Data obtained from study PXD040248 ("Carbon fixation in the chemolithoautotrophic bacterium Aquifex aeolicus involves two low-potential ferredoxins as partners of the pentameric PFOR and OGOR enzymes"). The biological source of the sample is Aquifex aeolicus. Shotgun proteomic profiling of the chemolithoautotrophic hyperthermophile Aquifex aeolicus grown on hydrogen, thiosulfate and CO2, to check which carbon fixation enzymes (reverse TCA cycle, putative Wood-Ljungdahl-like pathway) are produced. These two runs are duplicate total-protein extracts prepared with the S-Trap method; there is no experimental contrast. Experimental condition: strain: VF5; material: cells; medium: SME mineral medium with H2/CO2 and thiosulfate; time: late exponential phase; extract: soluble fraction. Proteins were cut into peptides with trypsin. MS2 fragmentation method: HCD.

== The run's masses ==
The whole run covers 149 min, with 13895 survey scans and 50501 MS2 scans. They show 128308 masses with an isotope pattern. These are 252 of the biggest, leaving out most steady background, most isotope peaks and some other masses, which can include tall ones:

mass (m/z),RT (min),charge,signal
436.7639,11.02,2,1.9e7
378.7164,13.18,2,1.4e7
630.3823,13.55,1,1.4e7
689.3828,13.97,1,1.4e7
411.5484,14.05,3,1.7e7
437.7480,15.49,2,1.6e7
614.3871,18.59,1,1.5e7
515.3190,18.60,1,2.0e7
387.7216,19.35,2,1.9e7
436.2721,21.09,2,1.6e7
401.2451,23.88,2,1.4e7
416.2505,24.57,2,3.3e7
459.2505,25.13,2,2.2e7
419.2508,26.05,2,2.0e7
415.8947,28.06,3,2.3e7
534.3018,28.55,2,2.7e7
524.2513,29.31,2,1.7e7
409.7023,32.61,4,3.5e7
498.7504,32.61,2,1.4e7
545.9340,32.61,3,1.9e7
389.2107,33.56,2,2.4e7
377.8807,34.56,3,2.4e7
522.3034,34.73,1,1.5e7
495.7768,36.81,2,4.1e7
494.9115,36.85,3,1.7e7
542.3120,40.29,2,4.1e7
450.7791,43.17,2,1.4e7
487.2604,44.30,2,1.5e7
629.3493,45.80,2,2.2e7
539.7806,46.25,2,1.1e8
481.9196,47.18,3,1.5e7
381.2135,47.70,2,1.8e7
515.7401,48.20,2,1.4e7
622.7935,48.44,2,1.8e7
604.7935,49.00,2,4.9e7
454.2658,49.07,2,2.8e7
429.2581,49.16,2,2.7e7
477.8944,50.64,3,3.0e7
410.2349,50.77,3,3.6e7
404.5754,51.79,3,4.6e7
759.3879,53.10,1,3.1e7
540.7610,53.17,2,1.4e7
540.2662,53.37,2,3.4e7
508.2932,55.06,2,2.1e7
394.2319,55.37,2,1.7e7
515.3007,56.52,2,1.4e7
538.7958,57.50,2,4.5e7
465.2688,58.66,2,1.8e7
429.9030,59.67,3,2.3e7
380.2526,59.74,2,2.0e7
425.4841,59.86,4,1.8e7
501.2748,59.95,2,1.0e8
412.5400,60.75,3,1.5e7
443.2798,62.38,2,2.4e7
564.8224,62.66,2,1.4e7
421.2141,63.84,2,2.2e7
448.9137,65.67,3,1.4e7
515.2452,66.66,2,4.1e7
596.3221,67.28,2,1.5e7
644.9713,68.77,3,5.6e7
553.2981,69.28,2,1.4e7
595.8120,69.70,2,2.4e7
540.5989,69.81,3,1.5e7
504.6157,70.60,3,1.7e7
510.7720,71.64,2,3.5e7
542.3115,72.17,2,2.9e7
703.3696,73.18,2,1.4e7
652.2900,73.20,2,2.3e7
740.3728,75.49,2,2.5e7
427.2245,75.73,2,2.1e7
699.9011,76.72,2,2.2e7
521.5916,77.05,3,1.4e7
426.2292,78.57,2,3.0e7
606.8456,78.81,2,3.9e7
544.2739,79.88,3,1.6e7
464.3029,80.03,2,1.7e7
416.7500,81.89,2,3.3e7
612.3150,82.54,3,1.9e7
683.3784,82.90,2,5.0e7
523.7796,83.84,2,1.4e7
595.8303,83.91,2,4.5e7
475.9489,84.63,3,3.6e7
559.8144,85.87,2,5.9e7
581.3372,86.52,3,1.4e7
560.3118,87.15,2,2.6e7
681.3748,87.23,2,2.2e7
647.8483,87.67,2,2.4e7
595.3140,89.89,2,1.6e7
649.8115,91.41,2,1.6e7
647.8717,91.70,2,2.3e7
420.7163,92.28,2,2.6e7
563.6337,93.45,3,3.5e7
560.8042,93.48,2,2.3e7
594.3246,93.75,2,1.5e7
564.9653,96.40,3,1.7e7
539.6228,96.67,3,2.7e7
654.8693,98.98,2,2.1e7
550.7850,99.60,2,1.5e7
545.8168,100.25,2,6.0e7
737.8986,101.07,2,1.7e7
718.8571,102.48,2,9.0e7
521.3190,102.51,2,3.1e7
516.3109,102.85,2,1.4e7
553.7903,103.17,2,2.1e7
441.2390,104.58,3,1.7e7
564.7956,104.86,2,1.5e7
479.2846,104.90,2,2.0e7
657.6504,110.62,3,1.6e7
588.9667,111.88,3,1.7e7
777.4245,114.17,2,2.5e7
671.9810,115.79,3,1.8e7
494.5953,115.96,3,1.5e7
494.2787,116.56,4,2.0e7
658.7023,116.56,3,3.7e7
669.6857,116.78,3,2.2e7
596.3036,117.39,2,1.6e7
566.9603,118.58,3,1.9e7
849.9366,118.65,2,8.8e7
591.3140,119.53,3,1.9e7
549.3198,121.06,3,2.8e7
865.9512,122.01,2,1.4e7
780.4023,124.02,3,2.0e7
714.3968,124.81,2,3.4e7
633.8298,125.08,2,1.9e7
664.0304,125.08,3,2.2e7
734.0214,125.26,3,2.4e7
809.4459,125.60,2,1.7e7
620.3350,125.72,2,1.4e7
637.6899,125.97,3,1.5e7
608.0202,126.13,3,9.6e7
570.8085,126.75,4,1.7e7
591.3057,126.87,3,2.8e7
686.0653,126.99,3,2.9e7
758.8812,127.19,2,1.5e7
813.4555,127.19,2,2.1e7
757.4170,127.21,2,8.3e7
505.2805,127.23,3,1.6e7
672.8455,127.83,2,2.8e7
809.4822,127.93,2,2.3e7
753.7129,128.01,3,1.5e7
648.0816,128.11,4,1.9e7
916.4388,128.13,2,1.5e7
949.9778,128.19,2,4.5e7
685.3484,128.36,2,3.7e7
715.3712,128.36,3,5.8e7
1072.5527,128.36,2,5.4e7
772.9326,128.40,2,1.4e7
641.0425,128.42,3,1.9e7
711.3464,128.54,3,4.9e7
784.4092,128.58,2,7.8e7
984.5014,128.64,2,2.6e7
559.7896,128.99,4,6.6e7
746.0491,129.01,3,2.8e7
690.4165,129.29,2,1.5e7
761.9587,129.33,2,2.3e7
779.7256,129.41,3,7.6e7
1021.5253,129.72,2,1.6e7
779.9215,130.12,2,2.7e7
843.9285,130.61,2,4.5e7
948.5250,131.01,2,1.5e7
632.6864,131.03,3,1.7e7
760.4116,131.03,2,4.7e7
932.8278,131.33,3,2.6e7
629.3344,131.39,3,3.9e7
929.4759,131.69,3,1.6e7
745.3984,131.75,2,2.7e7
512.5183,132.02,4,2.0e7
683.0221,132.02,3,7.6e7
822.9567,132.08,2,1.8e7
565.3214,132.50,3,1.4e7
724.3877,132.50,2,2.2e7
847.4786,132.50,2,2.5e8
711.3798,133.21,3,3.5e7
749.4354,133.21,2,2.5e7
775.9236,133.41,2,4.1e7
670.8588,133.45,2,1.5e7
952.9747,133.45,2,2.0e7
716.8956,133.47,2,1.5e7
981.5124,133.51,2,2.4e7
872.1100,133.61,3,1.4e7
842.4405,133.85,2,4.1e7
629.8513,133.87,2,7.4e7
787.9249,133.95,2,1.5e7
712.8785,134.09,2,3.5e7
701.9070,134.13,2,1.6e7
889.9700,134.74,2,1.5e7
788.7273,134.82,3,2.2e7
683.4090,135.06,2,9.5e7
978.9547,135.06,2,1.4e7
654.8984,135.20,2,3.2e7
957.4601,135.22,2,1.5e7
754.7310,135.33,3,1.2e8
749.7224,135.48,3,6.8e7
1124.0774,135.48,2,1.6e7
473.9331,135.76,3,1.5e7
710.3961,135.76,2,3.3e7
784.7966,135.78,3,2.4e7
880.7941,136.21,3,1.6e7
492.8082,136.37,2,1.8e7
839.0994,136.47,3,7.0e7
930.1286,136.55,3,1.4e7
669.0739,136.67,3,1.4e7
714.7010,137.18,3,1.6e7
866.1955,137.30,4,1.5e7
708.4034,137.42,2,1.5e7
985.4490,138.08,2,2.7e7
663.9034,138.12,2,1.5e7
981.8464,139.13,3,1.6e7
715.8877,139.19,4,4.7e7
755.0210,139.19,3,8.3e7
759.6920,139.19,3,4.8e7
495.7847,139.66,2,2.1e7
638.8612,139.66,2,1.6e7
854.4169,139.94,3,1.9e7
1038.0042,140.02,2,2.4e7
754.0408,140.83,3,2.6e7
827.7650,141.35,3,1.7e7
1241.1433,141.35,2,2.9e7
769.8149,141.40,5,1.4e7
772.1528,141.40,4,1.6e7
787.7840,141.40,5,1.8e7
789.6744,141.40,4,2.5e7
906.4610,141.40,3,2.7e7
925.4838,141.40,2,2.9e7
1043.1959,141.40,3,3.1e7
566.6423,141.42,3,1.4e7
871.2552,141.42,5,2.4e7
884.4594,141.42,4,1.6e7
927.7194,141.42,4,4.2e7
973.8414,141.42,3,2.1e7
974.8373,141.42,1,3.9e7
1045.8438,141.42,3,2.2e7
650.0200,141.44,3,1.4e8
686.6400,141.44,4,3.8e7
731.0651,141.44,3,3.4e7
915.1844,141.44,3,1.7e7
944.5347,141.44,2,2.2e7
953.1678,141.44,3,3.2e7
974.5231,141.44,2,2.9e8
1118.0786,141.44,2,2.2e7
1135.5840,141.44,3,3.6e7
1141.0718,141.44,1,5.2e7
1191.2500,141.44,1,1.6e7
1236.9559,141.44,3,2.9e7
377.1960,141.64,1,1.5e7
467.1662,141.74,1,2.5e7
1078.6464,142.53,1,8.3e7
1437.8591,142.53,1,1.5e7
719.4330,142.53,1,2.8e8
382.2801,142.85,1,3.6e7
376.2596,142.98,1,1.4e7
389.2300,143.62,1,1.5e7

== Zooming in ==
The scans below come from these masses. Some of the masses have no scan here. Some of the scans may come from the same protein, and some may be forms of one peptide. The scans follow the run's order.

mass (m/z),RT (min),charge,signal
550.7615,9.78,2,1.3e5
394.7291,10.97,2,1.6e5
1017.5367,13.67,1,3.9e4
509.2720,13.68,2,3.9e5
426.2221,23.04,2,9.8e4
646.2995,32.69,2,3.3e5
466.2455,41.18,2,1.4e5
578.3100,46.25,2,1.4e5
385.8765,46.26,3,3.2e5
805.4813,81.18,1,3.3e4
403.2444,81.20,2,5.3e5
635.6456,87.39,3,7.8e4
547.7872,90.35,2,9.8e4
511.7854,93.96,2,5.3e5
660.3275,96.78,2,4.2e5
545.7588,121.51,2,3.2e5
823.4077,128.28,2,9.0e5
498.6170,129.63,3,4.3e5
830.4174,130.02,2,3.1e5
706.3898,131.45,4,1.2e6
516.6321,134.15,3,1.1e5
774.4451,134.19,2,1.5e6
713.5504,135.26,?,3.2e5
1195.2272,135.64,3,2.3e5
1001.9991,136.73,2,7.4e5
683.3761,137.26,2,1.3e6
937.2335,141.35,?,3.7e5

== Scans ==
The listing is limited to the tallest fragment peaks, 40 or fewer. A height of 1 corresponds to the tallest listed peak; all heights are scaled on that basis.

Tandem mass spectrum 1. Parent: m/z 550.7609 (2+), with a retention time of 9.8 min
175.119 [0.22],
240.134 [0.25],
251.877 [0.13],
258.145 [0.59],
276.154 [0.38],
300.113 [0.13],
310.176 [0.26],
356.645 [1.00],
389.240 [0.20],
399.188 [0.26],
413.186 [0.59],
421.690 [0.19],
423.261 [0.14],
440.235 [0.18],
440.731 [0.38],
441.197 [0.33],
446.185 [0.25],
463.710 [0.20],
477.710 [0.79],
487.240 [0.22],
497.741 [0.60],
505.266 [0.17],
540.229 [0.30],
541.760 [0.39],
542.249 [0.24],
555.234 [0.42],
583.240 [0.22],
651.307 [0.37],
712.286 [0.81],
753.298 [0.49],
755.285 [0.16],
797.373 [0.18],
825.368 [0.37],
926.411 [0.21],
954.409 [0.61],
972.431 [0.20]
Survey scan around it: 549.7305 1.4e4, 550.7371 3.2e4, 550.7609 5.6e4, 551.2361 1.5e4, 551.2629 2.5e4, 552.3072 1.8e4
Sequence: C[Carbamidomethyl]REHELEK
ID confidence: confident, 98%
Alternative assignments: nothing close
Peaks accounted for: 258.145 y2-H2O | 276.154 y2 | 300.113 b2-NH3 | 356.645 b5^2+ | 389.240 y3 | 413.186 b6^2+ | 446.185 b3 | 477.710 b7^2+ | 541.760 precursor-H2O^2+ | 542.249 precursor-NH3^2+ | 583.240 b4 | 712.286 b5 | 797.373 a6 | 825.368 b6 | 926.411 a7 | 954.409 b7

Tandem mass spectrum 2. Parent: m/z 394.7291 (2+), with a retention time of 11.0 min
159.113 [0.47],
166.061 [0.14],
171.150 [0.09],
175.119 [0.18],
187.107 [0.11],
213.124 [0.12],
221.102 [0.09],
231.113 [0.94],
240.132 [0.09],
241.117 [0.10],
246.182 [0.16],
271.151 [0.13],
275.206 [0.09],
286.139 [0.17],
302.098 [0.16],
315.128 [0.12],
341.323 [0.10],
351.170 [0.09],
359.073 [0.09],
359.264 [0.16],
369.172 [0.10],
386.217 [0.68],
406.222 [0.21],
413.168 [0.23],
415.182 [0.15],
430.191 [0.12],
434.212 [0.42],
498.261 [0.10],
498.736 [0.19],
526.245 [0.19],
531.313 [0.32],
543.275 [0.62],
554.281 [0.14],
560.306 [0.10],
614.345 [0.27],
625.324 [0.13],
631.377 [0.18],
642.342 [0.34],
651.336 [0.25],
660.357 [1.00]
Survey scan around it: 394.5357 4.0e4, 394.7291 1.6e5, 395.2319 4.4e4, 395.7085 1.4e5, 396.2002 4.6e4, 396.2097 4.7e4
Sequence: KEGDIVK
ID confidence: probable, 90%
Alternative assignments: nothing close
Peaks accounted for: 240.132 b2-H2O | 241.117 b2-NH3 | 246.182 y2 | 286.139 internal-GDI | 302.098 internal-EGD | 359.264 y3 | 386.217 precursor-NH3^2+ | 413.168 b4-NH3 | 415.182 internal-EGDI | 430.191 b4 | 526.245 b5-NH3 | 531.313 y5 | 543.275 b5 | 614.345 a6 | 625.324 b6-NH3 | 642.342 b6 | 660.357 y6

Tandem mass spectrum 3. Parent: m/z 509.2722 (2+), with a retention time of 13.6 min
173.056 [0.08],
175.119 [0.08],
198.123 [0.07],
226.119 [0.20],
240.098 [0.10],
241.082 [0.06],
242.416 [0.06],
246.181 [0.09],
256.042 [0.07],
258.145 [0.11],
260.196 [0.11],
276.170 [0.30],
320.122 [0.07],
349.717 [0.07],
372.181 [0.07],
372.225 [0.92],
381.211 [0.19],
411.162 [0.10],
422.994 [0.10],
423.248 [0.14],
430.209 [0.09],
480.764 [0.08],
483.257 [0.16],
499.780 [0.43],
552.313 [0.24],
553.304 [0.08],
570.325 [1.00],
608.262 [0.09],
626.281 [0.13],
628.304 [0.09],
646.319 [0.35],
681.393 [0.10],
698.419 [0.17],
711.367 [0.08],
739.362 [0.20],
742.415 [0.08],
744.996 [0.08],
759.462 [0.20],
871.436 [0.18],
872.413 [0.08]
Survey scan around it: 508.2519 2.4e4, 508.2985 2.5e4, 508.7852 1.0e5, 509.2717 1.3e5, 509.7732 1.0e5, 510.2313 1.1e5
Sequence: GDFKPTPQK
ID confidence: confident, 99%
Alternative assignments: nothing close
Peaks accounted for: 173.056 b2 | 198.123 internal-PQ-CO | 226.119 internal-PQ | 258.145 y2-NH3 | 276.170 internal-FK | 320.122 b3 | 349.717 y6^2+ | 372.225 y3 | 423.248 y7^2+ | 430.209 b4-H2O | 480.764 y8^2+ | 552.313 y5-H2O | 553.304 y5-NH3 | 570.325 y5 | 628.304 b6-H2O | 646.319 b6 | 681.393 y6-NH3 | 698.419 y6 | 871.436 b8

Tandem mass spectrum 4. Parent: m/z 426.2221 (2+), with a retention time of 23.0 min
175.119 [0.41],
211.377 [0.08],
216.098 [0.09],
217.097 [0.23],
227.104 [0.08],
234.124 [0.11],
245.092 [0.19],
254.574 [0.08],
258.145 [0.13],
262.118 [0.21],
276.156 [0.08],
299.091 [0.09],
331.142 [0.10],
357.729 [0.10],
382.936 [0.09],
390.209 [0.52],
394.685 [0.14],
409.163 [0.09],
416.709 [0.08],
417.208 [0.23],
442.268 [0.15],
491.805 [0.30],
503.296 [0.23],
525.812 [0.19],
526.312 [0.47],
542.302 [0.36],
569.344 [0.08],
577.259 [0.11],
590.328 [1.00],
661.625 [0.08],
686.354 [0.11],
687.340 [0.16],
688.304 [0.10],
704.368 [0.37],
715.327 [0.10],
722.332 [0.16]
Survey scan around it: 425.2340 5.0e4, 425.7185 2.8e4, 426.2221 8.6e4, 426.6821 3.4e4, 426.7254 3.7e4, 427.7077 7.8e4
Sequence: FNSLSQR
ID confidence: confident, 99%
Alternative assignments: nothing close
Peaks accounted for: 175.119 y1 | 216.098 internal-SQ | 234.124 a2 | 245.092 b2-NH3 | 262.118 b2 | 331.142 b3-H2O | 390.209 y3 | 503.296 y4 | 590.328 y5 | 686.354 y6-H2O | 687.340 y6-NH3 | 704.368 y6

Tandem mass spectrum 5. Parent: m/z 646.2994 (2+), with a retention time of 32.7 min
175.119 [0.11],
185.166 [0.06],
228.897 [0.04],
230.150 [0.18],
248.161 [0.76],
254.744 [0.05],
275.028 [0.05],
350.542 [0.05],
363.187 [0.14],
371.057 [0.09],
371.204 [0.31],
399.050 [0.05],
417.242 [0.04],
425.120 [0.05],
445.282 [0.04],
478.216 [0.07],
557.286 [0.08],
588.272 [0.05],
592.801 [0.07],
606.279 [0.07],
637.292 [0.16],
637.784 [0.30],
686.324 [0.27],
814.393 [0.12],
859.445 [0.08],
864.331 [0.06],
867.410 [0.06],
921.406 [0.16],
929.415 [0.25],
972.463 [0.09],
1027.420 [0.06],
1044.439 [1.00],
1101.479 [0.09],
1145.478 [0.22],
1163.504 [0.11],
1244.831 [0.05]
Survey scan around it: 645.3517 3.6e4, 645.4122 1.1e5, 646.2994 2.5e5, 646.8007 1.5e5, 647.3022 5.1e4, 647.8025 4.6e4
Sequence: RVDWEQDDTK
ID confidence: confident, 99%
Alternative assignments: nothing close
Peaks accounted for: 230.150 y2-H2O | 248.161 y2 | 363.187 y3 | 371.204 b3 | 478.216 y4 | 557.286 b4 | 588.272 y5-H2O | 606.279 y5 | 637.292 precursor-H2O^2+ | 637.784 precursor-NH3^2+ | 686.324 b5 | 814.393 b6 | 921.406 y7 | 929.415 b7 | 1027.420 b8-NH3 | 1044.439 b8 | 1145.478 b9

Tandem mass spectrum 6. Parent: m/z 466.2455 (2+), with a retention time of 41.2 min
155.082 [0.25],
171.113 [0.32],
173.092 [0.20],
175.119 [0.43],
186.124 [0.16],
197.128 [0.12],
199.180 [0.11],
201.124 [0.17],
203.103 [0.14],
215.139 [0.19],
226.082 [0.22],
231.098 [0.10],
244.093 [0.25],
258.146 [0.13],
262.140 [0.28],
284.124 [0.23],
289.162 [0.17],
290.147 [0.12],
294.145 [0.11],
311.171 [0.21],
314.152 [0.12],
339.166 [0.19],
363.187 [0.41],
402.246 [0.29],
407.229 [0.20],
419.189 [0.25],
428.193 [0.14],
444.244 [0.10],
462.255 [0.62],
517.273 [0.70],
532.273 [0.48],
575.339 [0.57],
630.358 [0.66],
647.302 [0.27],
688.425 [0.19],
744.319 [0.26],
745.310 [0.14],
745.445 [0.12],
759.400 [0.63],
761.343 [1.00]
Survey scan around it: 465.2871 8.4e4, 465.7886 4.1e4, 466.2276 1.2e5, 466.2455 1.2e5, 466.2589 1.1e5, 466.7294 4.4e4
Sequence: ATEIDINR
ID confidence: confident, 99%
Alternative assignments: nothing close
Peaks accounted for: 155.082 b2-H2O | 173.092 b2 | 175.119 y1 | 284.124 b3-H2O | 289.162 y2 | 402.246 y3 | 517.273 y4 | 630.358 y5 | 759.400 y6
Apparently also in the isolation window: GINDIEDR [z=2] - 171.113 b2 | 290.147 y2 | 419.189 y3 | 532.273 y4 | 647.302 y5 | 761.343 y6

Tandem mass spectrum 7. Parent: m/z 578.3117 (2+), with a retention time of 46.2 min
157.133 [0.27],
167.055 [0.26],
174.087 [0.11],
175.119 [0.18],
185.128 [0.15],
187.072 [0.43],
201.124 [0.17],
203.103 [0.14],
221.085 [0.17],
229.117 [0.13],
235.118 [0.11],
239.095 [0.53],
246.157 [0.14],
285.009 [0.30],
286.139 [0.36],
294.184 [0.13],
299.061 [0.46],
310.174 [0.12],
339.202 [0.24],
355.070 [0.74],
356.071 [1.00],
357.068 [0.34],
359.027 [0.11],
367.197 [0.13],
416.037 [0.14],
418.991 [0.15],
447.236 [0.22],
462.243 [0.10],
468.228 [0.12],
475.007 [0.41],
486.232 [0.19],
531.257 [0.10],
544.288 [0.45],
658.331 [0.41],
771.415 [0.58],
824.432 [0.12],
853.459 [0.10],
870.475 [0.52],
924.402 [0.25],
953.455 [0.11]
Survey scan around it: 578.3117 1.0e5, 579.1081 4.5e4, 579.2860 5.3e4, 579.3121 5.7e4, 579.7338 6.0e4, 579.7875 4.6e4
Sequence: EGVVLNPHYK
ID confidence: confident, 99%
Alternative assignments: nothing close
Peaks accounted for: 187.072 b2 | 286.139 b3 | 310.174 y2 | 367.197 b4-H2O | 447.236 y3 | 462.243 internal-LNPH | 544.288 y4 | 658.331 y5 | 771.415 y6 | 853.459 y7-NH3 | 870.475 y7

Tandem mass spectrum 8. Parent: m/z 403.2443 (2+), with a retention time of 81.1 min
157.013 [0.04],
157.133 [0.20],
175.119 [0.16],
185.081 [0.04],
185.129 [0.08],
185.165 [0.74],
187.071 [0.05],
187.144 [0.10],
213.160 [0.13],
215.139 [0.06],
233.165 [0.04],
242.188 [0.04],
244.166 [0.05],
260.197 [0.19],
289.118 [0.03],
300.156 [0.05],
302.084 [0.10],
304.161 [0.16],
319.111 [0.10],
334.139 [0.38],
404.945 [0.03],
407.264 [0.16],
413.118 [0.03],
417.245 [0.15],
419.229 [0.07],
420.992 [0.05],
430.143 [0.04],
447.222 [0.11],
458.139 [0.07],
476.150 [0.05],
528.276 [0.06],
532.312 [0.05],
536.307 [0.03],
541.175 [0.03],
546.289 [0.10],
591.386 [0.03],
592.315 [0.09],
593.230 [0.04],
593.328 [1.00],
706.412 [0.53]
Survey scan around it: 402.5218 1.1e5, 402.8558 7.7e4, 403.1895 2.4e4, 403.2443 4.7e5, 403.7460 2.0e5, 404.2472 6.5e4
Sequence: VLGEFLK
ID confidence: confident, 99%
Alternative assignments: nothing close
Peaks accounted for: 185.165 a2 | 187.071 internal-GE | 213.160 b2 | 242.188 a3 | 260.197 y2 | 300.156 internal-LGE | 334.139 internal-GEF | 407.264 y3 | 447.222 internal-LGEF | 528.276 b5-H2O | 536.307 y4 | 546.289 b5 | 593.328 y5 | 706.412 y6

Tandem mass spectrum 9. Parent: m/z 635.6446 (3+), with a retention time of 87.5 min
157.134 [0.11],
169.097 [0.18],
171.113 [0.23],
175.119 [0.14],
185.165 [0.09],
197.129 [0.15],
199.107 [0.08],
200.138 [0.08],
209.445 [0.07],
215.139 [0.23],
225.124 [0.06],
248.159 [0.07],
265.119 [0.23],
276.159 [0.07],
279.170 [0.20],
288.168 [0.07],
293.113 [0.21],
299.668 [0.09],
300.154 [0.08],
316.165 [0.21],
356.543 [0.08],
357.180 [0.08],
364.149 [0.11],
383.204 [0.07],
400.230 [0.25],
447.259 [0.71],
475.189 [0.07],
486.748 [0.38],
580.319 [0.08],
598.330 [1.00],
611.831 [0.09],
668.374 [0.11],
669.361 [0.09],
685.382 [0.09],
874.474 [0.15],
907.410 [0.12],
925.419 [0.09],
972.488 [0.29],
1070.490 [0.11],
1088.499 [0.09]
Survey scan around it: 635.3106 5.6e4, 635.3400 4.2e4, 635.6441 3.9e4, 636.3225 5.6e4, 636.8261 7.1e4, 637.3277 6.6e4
Sequence: not identified

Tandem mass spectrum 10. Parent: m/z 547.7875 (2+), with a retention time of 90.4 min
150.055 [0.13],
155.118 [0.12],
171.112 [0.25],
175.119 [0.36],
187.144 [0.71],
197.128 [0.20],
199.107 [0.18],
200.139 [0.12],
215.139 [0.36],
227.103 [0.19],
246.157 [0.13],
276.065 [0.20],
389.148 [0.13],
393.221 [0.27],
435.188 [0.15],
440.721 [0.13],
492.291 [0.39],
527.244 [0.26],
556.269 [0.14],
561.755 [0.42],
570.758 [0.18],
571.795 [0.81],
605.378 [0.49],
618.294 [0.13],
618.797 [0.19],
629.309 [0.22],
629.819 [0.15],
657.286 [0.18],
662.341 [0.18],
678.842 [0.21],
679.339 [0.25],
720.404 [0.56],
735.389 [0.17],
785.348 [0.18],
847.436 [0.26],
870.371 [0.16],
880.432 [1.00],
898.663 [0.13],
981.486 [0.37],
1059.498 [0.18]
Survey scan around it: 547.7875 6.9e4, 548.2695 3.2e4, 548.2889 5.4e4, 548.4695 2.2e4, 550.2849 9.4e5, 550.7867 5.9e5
Sequence: LTC[Carbamidomethyl]DLVFAR
ID confidence: confident, 99%
Alternative assignments: nothing close
Peaks accounted for: 175.119 y1 | 187.144 a2 | 197.128 b2-H2O | 215.139 b2 | 246.157 y2 | 276.065 internal-C[Carbamidomethyl]D | 389.148 internal-C[Carbamidomethyl]DL | 393.221 y3 | 440.721 y7^2+ | 492.291 y4 | 605.378 y5 | 720.404 y6 | 880.432 y7 | 981.486 y8

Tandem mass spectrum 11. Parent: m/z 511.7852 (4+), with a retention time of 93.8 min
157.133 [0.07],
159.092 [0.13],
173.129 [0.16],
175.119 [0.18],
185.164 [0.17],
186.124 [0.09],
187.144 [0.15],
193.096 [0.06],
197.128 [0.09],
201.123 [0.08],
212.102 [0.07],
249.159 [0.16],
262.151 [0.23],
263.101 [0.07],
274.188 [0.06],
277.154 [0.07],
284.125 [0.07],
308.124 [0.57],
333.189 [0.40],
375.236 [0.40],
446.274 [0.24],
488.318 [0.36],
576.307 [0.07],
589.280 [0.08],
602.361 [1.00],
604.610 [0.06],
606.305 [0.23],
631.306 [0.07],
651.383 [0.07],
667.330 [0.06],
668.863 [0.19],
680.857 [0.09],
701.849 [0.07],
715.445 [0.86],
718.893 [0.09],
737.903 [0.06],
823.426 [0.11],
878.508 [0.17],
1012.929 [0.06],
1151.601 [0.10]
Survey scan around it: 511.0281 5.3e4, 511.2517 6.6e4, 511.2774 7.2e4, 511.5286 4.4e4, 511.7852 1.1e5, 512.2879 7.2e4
Sequence: GKPGEVLALRDEAVC[Carbamidomethyl]IGTR as its M+3 isotope
ID confidence: probable, 90%
Alternative assignments: nothing close
Peaks accounted for: 175.119 y1 | 186.124 b2 | 284.125 internal-PGE | 333.189 y3 | 446.274 y4 | 589.280 y5-NH3 | 606.305 y5 | 668.863 b13^2+ | 680.857 y12^2+

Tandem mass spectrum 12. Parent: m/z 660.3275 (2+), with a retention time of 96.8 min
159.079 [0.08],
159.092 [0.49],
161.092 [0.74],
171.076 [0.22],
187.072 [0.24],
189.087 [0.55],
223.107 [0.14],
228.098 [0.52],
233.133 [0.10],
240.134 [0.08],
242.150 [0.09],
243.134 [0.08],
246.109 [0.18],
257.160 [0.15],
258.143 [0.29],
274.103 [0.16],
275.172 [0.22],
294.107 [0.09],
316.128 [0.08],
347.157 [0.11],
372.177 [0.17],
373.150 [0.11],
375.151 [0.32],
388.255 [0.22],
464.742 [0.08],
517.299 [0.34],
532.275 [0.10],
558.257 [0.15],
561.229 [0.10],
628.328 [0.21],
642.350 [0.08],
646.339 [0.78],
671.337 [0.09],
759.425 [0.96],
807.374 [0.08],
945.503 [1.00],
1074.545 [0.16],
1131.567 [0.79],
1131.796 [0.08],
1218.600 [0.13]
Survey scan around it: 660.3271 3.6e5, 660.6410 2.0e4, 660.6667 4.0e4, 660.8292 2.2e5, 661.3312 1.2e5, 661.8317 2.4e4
Sequence: TSGEWLEEIQK
ID confidence: confident, 99%
Alternative assignments: nothing close
Peaks accounted for: 159.092 immonium W | 161.092 a2 | 171.076 b2-H2O | 187.072 internal-GE | 189.087 b2 | 228.098 b3-H2O | 242.150 internal-IQ | 243.134 internal-LE | 246.109 b3 | 257.160 y2-H2O | 258.143 y2-NH3 | 274.103 internal-SGE | 275.172 y2 | 316.128 internal-EW | 347.157 a4 | 372.177 internal-LEE | 373.150 internal-GEW | 375.151 b4 | 388.255 y3 | 464.742 y7-NH3^2+ | 517.299 y4 | 558.257 internal-EWLE | 561.229 b5 | 628.328 y5-H2O | 646.339 y5 | 759.425 y6 | 945.503 y7 | 1074.545 y8 | 1131.567 y9 | 1218.600 y10

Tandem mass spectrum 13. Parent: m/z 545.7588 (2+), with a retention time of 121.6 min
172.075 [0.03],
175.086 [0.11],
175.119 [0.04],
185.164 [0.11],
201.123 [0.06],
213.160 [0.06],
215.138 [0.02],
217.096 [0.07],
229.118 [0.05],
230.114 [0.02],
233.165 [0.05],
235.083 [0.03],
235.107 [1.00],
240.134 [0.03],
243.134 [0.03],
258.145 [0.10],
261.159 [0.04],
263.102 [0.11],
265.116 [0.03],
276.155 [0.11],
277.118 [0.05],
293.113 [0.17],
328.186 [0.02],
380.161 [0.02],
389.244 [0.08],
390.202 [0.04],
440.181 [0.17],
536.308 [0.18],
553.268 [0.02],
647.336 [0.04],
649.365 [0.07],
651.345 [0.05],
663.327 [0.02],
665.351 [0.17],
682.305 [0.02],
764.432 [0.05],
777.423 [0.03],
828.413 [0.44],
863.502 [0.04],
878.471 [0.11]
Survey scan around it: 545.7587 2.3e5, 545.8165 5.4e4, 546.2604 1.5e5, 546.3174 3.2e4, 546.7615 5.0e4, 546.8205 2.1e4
Sequence: DFYEFIEK
ID confidence: confident, 99%
Alternative assignments: nothing close
Peaks accounted for: 215.138 internal-IE-CO | 233.165 internal-FI-CO | 235.107 a2 | 243.134 internal-IE | 258.145 y2-H2O | 261.159 internal-FI | 263.102 b2 | 265.116 internal-YE-CO | 276.155 y2 | 277.118 internal-EF | 293.113 internal-YE | 389.244 y3 | 390.202 internal-EFI | 440.181 internal-FYE | 536.308 y4 | 553.268 internal-YEFI | 647.336 y5-H2O | 665.351 y5 | 828.413 y6

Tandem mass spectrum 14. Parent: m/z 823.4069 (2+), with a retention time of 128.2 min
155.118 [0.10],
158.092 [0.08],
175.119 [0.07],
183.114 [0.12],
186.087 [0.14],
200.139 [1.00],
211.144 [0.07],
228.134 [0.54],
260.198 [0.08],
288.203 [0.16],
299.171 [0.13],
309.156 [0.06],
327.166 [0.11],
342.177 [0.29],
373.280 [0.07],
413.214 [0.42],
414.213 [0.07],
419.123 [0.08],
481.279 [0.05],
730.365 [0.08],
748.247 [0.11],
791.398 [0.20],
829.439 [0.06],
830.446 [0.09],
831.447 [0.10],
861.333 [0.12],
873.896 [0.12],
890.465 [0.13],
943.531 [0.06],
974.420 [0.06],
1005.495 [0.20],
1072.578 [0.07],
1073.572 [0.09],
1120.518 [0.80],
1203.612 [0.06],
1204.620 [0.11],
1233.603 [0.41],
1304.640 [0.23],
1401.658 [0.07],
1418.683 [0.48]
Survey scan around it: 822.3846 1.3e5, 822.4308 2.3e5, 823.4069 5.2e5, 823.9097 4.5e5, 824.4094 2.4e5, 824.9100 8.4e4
Sequence: NINAIDDVC[Carbamidomethyl]EEILK
ID confidence: confident, 99%
Alternative assignments: nothing close
Peaks accounted for: 158.092 internal-NA-CO | 186.087 internal-NA | 200.139 a2 | 228.134 b2 | 260.198 y2 | 299.171 internal-INA | 342.177 b3 | 373.280 y3 | 413.214 b4 | 419.123 internal-C[Carbamidomethyl]EE | 791.398 y6 | 890.465 y7 | 1005.495 y8 | 1120.518 y9 | 1233.603 y10 | 1304.640 y11 | 1401.658 y12-NH3 | 1418.683 y12

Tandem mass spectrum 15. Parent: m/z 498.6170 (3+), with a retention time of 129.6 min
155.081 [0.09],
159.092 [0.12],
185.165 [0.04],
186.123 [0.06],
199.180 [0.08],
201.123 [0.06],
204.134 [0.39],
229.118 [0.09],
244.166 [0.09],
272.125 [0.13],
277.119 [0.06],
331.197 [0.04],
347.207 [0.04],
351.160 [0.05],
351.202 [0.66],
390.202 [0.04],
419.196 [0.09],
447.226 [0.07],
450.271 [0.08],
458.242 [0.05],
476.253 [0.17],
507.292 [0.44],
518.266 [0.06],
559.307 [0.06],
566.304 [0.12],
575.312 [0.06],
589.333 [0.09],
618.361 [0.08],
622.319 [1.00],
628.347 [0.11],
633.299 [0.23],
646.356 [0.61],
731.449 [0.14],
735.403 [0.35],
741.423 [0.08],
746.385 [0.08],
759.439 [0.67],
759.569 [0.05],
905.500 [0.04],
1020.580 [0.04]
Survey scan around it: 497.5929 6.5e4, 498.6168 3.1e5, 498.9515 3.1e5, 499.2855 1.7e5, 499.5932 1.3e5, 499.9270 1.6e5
Sequence: KAFEIGLIDGVFGK
ID confidence: confident, 99%
Alternative assignments: nothing close
Peaks accounted for: 186.123 y2-H2O | 201.123 internal-ID-CO | 204.134 y2 | 229.118 internal-ID | 272.125 internal-DGV | 277.119 internal-FE | 347.207 b3 | 351.202 y3 | 390.202 internal-FEI | 447.226 internal-FEIG | 450.271 y4 | 458.242 b4-H2O | 476.253 b4 | 507.292 y5 | 589.333 b5 | 618.361 a6 | 622.319 y6 | 628.347 b6-H2O | 646.356 b6 | 731.449 a7 | 735.403 y7 | 741.423 b7-H2O | 759.439 b7 | 905.500 y9
Apparently also in the isolation window: RDFVDLWDLSPK [z=3] - 244.166 y2 | 331.197 y3 | 559.307 y5 | 633.299 b5 | 746.385 b6

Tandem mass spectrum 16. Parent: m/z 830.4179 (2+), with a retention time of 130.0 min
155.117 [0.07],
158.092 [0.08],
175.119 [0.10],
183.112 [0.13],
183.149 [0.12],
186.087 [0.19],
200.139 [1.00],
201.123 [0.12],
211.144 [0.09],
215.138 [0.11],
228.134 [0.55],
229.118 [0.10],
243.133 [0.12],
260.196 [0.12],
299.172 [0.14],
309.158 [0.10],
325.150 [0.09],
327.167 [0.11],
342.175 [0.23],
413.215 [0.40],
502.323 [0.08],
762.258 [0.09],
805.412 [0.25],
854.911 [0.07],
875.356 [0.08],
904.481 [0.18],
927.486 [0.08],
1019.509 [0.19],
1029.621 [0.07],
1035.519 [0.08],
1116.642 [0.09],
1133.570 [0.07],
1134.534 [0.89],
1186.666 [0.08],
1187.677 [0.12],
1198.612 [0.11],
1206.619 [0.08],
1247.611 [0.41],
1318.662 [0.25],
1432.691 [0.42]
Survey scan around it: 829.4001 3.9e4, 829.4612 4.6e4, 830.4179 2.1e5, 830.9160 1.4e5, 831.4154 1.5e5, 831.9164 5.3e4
Relative to scan 14, the neutral mass is about 14.02 Da heavier. Shared peaks include that scan's b2, b3, b4 and y2. Shifted by that mass: that scan's y6 to 805.412, y7 to 904.481, y8 to 1019.509, y9 to 1134.534, y10 to 1247.611.
Sequence: NINAIDDVC[Propionamide]EEILK
ID confidence: likely, 75%
Alternative assignments: nothing close
Peaks accounted for: 158.092 internal-NA-CO | 186.087 internal-NA | 200.139 a2 | 201.123 internal-ID-CO | 215.138 internal-EI-CO | 228.134 b2 | 229.118 internal-ID | 243.133 internal-EI | 260.196 y2 | 299.172 internal-INA | 325.150 b3-NH3 | 342.175 b3 | 413.215 b4 | 502.323 y4 | 805.412 y6 | 904.481 y7 | 1019.509 y8 | 1134.534 y9 | 1247.611 y10 | 1318.662 y11 | 1432.691 y12

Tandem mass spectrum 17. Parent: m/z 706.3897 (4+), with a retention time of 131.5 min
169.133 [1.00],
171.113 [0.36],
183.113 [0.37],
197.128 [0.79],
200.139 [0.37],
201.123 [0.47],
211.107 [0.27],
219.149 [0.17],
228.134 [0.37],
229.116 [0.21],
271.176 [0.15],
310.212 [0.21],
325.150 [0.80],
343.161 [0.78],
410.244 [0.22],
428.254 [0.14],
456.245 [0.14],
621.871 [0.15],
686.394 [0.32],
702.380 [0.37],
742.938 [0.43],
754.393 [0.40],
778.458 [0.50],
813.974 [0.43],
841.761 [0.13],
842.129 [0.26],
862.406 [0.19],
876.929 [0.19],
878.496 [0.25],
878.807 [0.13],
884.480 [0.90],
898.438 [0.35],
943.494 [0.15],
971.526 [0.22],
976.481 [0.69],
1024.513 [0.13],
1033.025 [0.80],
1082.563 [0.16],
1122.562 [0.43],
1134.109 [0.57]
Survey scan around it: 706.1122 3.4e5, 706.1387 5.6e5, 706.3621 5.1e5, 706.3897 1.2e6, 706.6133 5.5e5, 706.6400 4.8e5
Sequence: unknown

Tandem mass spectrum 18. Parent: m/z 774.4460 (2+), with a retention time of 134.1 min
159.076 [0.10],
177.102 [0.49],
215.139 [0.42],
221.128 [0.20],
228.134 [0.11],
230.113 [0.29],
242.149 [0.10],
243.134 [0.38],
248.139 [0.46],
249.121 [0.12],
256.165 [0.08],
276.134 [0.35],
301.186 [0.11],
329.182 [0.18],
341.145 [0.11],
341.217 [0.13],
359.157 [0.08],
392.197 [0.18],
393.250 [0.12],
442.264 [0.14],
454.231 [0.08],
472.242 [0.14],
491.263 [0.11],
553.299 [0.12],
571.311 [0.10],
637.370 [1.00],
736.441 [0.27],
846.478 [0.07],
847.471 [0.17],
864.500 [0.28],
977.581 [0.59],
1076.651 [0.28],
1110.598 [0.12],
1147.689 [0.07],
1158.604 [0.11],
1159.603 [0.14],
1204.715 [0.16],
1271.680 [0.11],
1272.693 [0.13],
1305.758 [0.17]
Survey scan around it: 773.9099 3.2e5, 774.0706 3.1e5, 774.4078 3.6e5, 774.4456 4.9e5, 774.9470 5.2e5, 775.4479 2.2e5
Sequence: LETGAVIQVPFFVK
ID confidence: confident, 99%
Alternative assignments: nothing close
Peaks accounted for: 159.076 internal-TG | 215.139 a2 | 228.134 internal-QV | 230.113 internal-TGA | 242.149 internal-IQ | 243.134 b2 | 329.182 internal-TGAV | 341.217 internal-VIQ | 359.157 internal-ETGA | 392.197 internal-PFF | 393.250 y3 | 454.231 b5-H2O | 472.242 b5 | 491.263 internal-VPFF | 553.299 b6-H2O | 571.311 b6 | 637.370 y5 | 736.441 y6 | 847.471 y7-NH3 | 864.500 y7 | 977.581 y8 | 1076.651 y9 | 1147.689 y10 | 1204.715 y11 | 1305.758 y12

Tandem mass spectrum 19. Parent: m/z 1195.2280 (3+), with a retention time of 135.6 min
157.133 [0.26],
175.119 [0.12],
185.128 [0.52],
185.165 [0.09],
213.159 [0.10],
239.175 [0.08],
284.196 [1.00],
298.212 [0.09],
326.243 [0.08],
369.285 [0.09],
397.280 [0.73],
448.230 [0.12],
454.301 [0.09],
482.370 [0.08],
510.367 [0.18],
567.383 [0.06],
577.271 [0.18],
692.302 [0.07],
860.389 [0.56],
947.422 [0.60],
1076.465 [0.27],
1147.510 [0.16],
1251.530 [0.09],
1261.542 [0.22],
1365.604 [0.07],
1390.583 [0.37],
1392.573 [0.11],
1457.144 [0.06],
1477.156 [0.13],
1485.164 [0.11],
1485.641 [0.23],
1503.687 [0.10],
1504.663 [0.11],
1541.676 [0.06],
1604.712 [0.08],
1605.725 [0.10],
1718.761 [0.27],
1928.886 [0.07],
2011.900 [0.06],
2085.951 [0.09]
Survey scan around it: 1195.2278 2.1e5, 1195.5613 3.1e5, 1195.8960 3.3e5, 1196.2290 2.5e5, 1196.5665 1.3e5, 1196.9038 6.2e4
Sequence: no peptide assigned

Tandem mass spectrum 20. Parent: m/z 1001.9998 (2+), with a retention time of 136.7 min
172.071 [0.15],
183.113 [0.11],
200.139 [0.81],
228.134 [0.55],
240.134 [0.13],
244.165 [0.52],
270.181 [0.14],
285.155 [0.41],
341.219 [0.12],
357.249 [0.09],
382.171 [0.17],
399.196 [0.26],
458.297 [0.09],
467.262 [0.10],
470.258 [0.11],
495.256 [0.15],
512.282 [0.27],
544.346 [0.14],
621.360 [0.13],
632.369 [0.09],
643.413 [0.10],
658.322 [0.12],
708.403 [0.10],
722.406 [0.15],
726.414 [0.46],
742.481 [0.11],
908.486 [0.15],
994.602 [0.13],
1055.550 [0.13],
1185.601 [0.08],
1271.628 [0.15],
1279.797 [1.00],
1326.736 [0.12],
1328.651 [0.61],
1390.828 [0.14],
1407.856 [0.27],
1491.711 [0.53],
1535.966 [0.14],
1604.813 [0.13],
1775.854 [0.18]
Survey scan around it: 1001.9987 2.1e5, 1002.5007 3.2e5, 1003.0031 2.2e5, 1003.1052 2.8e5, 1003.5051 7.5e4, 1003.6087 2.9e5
Sequence: NIGNLYGSEFWTYTLPK
ID confidence: confident, 99%
Alternative assignments: nothing close
Peaks accounted for: 172.071 internal-GN | 200.139 a2 | 228.134 b2 | 244.165 y2 | 285.155 b3 | 357.249 y3 | 382.171 b4-NH3 | 399.196 b4 | 458.297 y4 | 495.256 b5-NH3 | 512.282 b5 | 621.360 y5 | 658.322 b6-NH3 | 722.406 y6 | 908.486 y7 | 1055.550 y8 | 1271.628 y10 | 1328.651 y11 | 1491.711 y12 | 1775.854 y15

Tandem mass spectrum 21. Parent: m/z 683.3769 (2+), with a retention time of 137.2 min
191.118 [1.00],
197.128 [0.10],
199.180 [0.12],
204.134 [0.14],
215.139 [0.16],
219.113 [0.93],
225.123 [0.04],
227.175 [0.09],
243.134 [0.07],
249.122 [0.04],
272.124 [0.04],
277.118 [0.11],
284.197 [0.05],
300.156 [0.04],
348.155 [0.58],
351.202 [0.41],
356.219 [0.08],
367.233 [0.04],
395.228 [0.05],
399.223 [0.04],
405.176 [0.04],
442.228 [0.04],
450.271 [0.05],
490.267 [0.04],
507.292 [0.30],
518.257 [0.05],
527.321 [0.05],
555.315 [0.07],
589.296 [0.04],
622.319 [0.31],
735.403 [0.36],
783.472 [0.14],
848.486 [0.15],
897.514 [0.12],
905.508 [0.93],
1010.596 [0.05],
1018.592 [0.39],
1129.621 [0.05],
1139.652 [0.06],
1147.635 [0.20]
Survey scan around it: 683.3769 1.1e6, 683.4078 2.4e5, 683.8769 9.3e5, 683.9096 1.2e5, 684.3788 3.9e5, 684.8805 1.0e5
Relative to scan 15, this peptide measures about 128.09 Da lighter. Recurring here: that scan's y2, y3, y4, y5, y6, y7 and y9. Shifted by that mass: that scan's b3 to 219.113 (b2 here), b4 to 348.155 (b3 here), b6 to 518.257 (b5 here).
Sequence: AFEIGLIDGVFGK
ID confidence: confident, 99%
Alternative assignments: nothing close
Peaks accounted for: 191.118 a2 | 204.134 y2 | 215.139 internal-EI-CO | 219.113 b2 | 225.123 internal-EI-H2O | 243.134 internal-EI | 249.122 internal-FE-CO | 272.124 internal-DGV | 277.118 internal-FE | 284.197 internal-IGL | 300.156 internal-EIG | 348.155 b3 | 351.202 y3 | 399.223 internal-GLID | 450.271 y4 | 490.267 y5-NH3 | 507.292 y5 | 518.257 b5 | 622.319 y6 | 735.403 y7 | 848.486 y8 | 905.508 y9 | 1018.592 y10 | 1129.621 y11-H2O | 1147.635 y11
Apparently also in the isolation window: LLEINPLAIVDR [z=2] - 227.175 b2 | 356.219 b3 | 783.472 y7 | 897.514 y8 | 1010.596 y9

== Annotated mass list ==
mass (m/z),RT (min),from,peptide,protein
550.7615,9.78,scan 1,C[Carbamidomethyl]REHELEK,hoxX
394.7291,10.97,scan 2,KEGDIVK,efp
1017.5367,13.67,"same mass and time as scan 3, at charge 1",GDFKPTPQK,hoxX
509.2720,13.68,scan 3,GDFKPTPQK,hoxX
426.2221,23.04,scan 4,FNSLSQR,hoxX
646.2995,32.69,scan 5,RVDWEQDDTK,hoxX
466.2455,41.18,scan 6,ATEIDINR,efp
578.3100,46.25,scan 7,EGVVLNPHYK,hoxX
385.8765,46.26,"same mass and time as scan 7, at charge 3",EGVVLNPHYK,hoxX
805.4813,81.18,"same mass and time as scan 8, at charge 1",VLGEFLK,hoxX
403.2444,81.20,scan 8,VLGEFLK,hoxX
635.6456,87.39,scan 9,no label,-
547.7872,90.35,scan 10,LTC[Carbamidomethyl]DLVFAR,hoxX
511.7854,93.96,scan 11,GKPGEVLALRDEAVC[Carbamidomethyl]IGTR as its M+3 isotope,hoxX
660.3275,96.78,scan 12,TSGEWLEEIQK,hoxX
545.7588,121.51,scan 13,DFYEFIEK,hoxX
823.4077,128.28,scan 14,NINAIDDVC[Carbamidomethyl]EEILK,hoxX
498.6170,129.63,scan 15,KAFEIGLIDGVFGK,hoxX
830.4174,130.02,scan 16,NINAIDDVC[Propionamide]EEILK (uncertain),"hoxX, if the peptide is right"
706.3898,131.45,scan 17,no label,-
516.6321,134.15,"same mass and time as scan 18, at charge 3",LETGAVIQVPFFVK,efp
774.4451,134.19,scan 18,LETGAVIQVPFFVK,efp
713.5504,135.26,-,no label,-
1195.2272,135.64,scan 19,no label,-
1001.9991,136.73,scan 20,NIGNLYGSEFWTYTLPK,hoxX
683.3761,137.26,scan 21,AFEIGLIDGVFGK,hoxX
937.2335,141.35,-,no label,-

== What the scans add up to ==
- Scans 1, 3, 4, 5, 7, 8, 10, 11, 12, 13, 14, 15, 20 and 21: 14 peptides of Hydrogenase regulation HoxX (hoxX, O67224). These scans cover residues 10-16, 152-160, 174-183, 220-238, 262-268, 363-376, 399-434, 455-468, 489-496 and 502-520 of its 562 residues. Scan 16 may belong here too.
- Scans 2, 6 and 18: 3 peptides of Elongation factor P (efp, O67376). These scans cover residues 2-9 and 157-176 of its 192 residues.